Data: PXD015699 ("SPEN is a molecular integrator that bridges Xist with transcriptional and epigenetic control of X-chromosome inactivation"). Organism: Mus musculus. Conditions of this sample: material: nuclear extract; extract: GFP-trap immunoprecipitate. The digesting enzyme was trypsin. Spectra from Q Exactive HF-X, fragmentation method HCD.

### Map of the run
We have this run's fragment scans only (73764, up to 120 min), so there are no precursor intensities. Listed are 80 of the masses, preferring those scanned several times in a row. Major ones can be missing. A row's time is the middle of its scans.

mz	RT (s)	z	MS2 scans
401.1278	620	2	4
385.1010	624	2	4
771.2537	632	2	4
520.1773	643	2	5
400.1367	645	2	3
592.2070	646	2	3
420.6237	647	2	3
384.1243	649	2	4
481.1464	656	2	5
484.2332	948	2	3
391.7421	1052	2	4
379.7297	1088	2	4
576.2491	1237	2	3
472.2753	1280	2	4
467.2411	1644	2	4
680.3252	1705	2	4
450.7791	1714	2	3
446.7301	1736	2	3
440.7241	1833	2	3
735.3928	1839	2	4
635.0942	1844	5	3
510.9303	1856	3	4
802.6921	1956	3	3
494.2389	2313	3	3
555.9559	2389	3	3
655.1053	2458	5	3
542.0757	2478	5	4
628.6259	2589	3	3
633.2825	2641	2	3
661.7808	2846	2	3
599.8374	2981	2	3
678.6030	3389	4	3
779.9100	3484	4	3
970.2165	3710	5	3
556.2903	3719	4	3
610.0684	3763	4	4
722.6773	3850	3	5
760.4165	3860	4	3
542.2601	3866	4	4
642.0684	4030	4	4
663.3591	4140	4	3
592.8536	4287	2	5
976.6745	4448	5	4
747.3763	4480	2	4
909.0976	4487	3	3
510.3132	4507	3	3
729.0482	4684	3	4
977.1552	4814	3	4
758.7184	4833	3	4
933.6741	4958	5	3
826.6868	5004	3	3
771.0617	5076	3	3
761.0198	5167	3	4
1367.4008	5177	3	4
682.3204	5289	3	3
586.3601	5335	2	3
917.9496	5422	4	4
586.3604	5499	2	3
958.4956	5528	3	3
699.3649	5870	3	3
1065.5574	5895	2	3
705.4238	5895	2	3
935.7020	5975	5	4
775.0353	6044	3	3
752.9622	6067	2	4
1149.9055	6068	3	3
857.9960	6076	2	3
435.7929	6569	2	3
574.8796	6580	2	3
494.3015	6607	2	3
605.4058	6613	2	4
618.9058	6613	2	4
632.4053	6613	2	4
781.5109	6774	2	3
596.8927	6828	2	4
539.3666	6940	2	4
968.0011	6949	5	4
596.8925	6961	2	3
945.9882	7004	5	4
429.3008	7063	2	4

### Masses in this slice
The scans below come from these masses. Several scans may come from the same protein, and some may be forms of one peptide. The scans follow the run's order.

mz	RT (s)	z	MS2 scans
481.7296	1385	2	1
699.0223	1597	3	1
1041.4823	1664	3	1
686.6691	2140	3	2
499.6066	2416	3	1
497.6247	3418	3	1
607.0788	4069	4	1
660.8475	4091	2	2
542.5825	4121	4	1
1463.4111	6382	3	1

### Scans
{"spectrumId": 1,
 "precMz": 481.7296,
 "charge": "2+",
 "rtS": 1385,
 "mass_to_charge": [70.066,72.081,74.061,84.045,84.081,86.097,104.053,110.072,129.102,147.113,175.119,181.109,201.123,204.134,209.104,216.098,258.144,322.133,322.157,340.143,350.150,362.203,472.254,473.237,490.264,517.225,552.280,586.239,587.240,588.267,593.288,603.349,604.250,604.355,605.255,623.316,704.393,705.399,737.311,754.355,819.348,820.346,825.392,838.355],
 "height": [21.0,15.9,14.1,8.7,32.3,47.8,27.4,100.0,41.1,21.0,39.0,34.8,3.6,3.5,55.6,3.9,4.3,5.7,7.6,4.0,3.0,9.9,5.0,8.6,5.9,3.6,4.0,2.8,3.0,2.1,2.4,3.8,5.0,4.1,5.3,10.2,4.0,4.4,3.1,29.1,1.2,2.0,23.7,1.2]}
Peak annotations: {"imm. H": 110.072, "b2": 209.104, "y1": 175.119, "a2": 181.109, "y6": 754.355, "imm. M": 104.053, "y7": 825.392, "imm. V": 72.081, "y5": 623.316, "b3-H2O": 322.133, "b3": 340.143, "y4": 552.280}
Possible sequences:
  HAMAVYDR (confidence 99%)
Protein: Pre-mRNA-splicing factor SYF1 (Xab2, Q9DCD2)

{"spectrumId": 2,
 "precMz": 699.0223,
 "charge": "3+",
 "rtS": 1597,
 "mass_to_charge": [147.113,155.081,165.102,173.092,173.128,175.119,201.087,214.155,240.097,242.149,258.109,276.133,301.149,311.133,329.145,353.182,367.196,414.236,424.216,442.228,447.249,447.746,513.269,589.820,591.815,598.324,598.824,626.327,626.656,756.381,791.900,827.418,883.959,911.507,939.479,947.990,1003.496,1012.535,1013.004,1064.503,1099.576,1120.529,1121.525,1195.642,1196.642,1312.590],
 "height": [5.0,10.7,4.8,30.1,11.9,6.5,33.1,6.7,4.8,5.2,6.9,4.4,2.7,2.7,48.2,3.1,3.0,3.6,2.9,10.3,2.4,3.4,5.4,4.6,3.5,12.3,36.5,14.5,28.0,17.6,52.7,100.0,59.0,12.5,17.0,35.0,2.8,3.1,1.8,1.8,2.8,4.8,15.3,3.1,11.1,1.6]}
Peak annotations: {"y15 2+": 827.418, "y16 2+": 883.959, "y14 2+": 791.900, "b3": 329.145, "y17 2+": 947.990, "b2": 201.087, "a2": 173.092, "y13 2+": 756.381, "y17-NH3 2+": 939.479, "y8": 911.507, "b4": 442.228, "internal EQ": 258.109, "internal QL-CO": 214.155, "b5": 513.269, "internal QL": 242.149, "y1": 147.113, "internal EQ-H2O": 240.097, "a4": 414.236, "y10 2+": 591.815, "y8-NH3 2+": 447.746, "b4-H2O": 424.216, "y18-H2O 2+": 1003.496, "a3": 301.149, "b3-H2O": 311.133, "y8-H2O 2+": 447.249}
Possible sequences:
  AEQLAAEAERDQPPRAQSK (confidence 98%)
Protein: Pre-mRNA-splicing factor SYF1 (Xab2, Q9DCD2)

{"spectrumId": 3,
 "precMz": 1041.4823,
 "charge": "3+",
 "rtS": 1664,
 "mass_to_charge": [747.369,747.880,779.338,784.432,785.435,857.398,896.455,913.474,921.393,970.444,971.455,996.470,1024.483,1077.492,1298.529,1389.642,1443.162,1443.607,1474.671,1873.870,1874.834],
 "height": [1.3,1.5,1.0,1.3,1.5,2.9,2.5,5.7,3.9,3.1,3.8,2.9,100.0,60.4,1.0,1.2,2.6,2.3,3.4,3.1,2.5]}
Peak annotations: no ion series assigned
Possible sequences: no confident match

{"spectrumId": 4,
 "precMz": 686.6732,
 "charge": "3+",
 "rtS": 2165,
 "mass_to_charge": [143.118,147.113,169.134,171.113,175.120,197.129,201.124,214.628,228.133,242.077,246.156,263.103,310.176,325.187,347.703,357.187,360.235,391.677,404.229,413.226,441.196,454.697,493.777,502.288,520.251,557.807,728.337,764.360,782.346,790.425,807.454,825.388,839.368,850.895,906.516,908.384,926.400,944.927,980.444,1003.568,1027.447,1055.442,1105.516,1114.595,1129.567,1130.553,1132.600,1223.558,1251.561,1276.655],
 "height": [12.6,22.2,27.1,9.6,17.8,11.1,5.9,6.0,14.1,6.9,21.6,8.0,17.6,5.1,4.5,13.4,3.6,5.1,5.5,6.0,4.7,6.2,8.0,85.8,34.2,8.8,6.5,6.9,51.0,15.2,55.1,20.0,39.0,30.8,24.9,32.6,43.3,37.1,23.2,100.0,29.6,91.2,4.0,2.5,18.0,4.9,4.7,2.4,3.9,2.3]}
Peak annotations: {"y8": 1003.568, "b9": 1055.442, "y8 2+": 502.288, "y6": 807.454, "b6": 782.346, "b8": 926.400, "b7": 839.368, "b4": 520.251, "b8-H2O": 908.384, "a9": 1027.447, "internal PV-CO": 169.134, "y7": 906.516, "y1": 147.113, "b14 2+": 825.388, "y2": 310.176, "y6-NH3": 790.425, "internal VQ": 228.133, "b3": 357.187, "internal PV": 197.129, "y9-H2O 2+": 557.807, "y8-NH3 2+": 493.777, "internal FD": 263.103, "b8-H2O 2+": 454.697, "y6 2+": 404.229, "internal PVQ": 325.187, "b6 2+": 391.677, "y9": 1132.600, "b11": 1251.561, "y9-H2O": 1114.595, "y11": 1276.655}
Possible sequences:
  RAEYFDGSEPVQNRVYK (confidence 99%)
Protein: Pre-mRNA-splicing factor SYF1 (Xab2, Q9DCD2)

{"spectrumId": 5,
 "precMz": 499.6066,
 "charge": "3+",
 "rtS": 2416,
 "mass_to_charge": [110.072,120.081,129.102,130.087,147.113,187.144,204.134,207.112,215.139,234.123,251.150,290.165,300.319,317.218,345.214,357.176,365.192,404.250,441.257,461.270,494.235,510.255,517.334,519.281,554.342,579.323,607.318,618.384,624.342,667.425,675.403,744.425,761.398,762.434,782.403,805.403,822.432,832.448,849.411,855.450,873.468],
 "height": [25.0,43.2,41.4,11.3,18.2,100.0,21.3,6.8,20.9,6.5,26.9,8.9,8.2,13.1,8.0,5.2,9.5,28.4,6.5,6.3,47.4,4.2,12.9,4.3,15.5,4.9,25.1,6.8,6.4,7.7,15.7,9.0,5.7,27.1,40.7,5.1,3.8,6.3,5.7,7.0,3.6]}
Peak annotations: {"internal TL-CO": 187.144, "b4": 494.235, "y1-H2O": 129.102, "y4": 404.250, "y8": 762.434, "b2": 251.150, "b5": 607.318, "imm. H": 110.072, "y2": 204.134, "internal TL": 215.139, "y1": 147.113, "y7": 675.403, "y3": 317.218, "y5": 517.334, "y1-NH3": 130.087, "b3": 365.192, "y8-H2O": 744.425, "y6": 618.384, "internal NEL": 357.176, "a5": 579.323, "y9-NH3": 873.468}
Possible sequences:
  LHNELQSGTLSLGK (confidence 99%)
Protein: RRP12-like protein (Rrp12, Q6P5B0)

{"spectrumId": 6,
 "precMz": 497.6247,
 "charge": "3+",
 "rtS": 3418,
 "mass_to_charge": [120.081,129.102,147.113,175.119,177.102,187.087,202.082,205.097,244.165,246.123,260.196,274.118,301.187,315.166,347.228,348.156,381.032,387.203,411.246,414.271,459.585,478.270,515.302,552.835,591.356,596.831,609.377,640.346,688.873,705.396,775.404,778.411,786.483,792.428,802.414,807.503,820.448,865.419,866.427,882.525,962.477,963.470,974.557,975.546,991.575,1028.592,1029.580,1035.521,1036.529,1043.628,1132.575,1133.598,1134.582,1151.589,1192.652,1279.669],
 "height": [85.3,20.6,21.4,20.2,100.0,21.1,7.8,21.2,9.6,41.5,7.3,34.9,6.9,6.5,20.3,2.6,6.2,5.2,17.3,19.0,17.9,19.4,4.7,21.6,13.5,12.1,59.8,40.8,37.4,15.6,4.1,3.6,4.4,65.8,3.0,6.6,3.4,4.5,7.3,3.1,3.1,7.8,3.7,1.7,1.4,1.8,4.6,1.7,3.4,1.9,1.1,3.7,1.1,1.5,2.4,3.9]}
Peak annotations: {"y10 2+": 609.377, "a2": 246.123, "b2": 274.118, "y9 2+": 552.835, "y1": 175.119, "y3": 411.246, "b3": 387.203, "y8-NH3": 974.557, "y8": 991.575}
Possible sequences:
  SWLLPVIRDHVR (confidence 90%)
Protein: RRP12-like protein (Rrp12, Q6P5B0)

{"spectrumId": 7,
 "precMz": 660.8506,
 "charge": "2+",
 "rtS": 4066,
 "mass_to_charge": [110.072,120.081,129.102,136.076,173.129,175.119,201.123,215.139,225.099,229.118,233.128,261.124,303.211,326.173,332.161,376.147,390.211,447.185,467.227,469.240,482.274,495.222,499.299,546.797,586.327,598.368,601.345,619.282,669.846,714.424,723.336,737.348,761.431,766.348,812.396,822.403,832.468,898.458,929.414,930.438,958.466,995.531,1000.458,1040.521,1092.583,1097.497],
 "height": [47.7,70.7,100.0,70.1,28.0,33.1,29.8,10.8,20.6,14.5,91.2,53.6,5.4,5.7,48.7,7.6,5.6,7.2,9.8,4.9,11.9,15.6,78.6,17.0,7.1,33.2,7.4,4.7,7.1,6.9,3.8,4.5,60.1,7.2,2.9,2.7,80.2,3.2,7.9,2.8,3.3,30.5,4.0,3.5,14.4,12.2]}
Peak annotations: {"internal PY-CO": 233.128, "y7": 832.468, "y4": 499.299, "imm. Y": 136.076, "y6": 761.431, "internal PY": 261.124, "internal PYA": 332.161, "y5": 598.368, "y1": 175.119, "y8": 995.531, "a2": 201.123, "y9 2+": 546.797, "internal PYAY": 495.222, "b2": 229.118, "y9": 1092.583, "y4-NH3": 482.274, "internal DPY": 376.147, "internal DPYA": 447.185, "b3": 326.173, "b6": 723.336, "b7": 822.403}
Possible sequences:
  LDPYAYVPLNR (confidence 99%)
Protein: RRP12-like protein (Rrp12, Q6P5B0)

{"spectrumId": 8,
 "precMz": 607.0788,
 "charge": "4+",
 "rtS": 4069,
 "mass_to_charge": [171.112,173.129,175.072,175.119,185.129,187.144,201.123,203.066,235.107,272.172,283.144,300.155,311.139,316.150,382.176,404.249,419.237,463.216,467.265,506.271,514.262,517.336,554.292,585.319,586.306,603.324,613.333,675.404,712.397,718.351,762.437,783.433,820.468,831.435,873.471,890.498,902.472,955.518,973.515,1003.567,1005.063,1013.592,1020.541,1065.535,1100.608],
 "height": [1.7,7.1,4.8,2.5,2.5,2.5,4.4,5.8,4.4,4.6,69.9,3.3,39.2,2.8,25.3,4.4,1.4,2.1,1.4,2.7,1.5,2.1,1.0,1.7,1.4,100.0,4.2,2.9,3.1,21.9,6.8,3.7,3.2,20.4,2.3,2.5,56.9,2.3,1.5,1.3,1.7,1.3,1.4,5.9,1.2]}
Against scan 5, the neutral mass is about 928.49 Da heavier. The peaks in common include that scan's y4, y5, y7 and y8.
Peak annotations: {"y8": 762.437, "b2": 203.066, "a2": 175.072, "y4": 404.249, "y7": 675.404, "b3": 316.150, "y9": 890.498, "y18 2+": 955.518, "y9-NH3": 873.471, "y5": 517.336, "y19 2+": 1005.063, "y22 4+": 585.319, "y10": 1003.567}
Possible sequences:
  SDLTVDAVKLHNELQSGTLSLGK (confidence 90%)
Protein: RRP12-like protein (Rrp12, Q6P5B0)
Looks chimeric with: FYALDPSFPR [z=2] - y1 175.119, y2 272.172, b2 311.139, b3 382.176, y3 419.237, y4 506.271, y5 603.324, y6 718.351, y7 831.435, y8 902.472, y9 1065.535

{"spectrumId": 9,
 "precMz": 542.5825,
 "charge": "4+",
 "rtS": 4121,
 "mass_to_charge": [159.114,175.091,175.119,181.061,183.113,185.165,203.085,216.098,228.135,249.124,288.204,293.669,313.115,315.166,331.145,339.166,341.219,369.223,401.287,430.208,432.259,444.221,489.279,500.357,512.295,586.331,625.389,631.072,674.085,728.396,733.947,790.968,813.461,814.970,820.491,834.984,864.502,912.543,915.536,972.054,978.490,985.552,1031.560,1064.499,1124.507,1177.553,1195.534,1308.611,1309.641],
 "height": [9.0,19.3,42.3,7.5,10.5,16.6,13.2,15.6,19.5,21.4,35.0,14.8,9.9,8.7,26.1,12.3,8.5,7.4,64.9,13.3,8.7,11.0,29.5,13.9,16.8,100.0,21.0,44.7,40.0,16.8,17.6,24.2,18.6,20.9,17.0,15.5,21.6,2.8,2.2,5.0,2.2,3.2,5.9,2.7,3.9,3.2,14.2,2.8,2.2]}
Peak annotations: {"y3": 401.287, "y16 3+": 631.072, "y1": 175.119, "y17 3+": 674.085, "y2": 288.204, "b13 2+": 790.968, "a2": 249.124, "b12 2+": 733.947, "y4": 500.357, "internal LLN": 341.219}
Possible sequences:
  FEQLISRRPLLLNSVLLR (confidence 90%)
Protein: Pre-mRNA-splicing factor SYF1 (Xab2, Q9DCD2)
Looks chimeric with: AGVSQVLNRLTFASTLSHLR [z=4] - b3 228.135, b4 315.166, y4 512.295, y7 813.461, y9 1031.560

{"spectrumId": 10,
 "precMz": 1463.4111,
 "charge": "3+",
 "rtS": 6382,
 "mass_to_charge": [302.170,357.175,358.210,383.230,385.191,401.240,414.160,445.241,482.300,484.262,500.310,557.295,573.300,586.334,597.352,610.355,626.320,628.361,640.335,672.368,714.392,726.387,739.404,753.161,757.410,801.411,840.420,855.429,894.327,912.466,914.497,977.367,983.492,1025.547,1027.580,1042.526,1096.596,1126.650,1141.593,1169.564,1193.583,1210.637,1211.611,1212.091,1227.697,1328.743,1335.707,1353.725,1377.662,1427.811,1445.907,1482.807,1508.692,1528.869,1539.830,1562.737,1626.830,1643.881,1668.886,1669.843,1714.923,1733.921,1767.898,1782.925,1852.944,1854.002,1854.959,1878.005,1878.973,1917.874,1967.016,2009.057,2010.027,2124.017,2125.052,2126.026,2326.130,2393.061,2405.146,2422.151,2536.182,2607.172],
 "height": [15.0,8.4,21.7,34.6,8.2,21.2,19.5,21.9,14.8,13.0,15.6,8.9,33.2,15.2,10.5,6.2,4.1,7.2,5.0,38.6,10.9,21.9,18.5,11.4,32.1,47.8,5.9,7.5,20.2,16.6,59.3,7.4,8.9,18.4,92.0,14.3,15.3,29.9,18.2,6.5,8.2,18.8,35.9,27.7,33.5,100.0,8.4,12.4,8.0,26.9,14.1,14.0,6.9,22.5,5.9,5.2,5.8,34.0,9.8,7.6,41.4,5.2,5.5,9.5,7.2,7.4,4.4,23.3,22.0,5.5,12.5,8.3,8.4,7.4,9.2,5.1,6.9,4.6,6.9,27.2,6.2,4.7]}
Peak annotations: {"y12": 1328.743, "y9": 1027.580, "y8": 914.497, "y7": 801.411, "y16": 1714.923, "y6": 672.368, "y22 2+": 1211.611, "b4-H2O": 383.230, "y15": 1643.881, "y11": 1227.697, "y5": 573.300, "b7": 757.410, "y10": 1126.650, "y22": 2422.151, "y13": 1427.811, "y17": 1878.005, "y14": 1528.869, "y4": 445.241, "y3": 358.210, "b4": 401.240, "internal PSND": 414.160, "b7-H2O": 739.404, "b11": 1141.593, "b5": 500.310, "b3": 302.170, "b5-H2O": 482.300, "b10": 1042.526, "b14": 1482.807, "internal PGMVV": 484.262, "b18": 1967.016, "b13": 1353.725, "b15": 1668.886, "internal VQE": 357.175, "y18": 2009.057, "internal PGMV": 385.191, "y19": 2124.017, "b6": 628.361, "y22-NH3": 2405.146, "y23": 2536.182, "b6-H2O": 610.355, "y15-NH3": 1626.830, "y32 2+": 1767.898}
Possible sequences:
  SITVVQEPGMVVLEWLANPSNDMYADTVTTVILEVQSNPK (confidence 99%)
Protein: Cleavage and polyadenylation specificity factor subunit 3 (Cpsf3, Q9QXK7)

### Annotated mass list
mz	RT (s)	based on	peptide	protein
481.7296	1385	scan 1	HAMAVYDR	Xab2
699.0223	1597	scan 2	AEQLAAEAERDQPPRAQSK	Xab2
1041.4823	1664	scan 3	unlabelled	-
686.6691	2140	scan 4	RAEYFDGSEPVQNRVYK	Xab2
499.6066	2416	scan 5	LHNELQSGTLSLGK	Rrp12
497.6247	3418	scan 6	SWLLPVIRDHVR	Rrp12
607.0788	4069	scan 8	SDLTVDAVKLHNELQSGTLSLGK	Rrp12
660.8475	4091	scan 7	LDPYAYVPLNR	Rrp12
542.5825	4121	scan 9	FEQLISRRPLLLNSVLLR	Xab2
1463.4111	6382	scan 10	SITVVQEPGMVVLEWLANPSNDMYADTVTTVILEVQSNPK	Cpsf3

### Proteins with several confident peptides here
- Scans 1, 2, 4 and 9: 4 peptides of Pre-mRNA-splicing factor SYF1 (Xab2, Q9DCD2). These scans cover residues 334-351, 466-482, 611-618 and 776-794 of its 855 residues.
- Scans 5, 6, 7 and 8: 4 peptides of RRP12-like protein (Rrp12, Q6P5B0). These scans cover residues 49-71, 568-579 and 1245-1255 of its 1295 residues.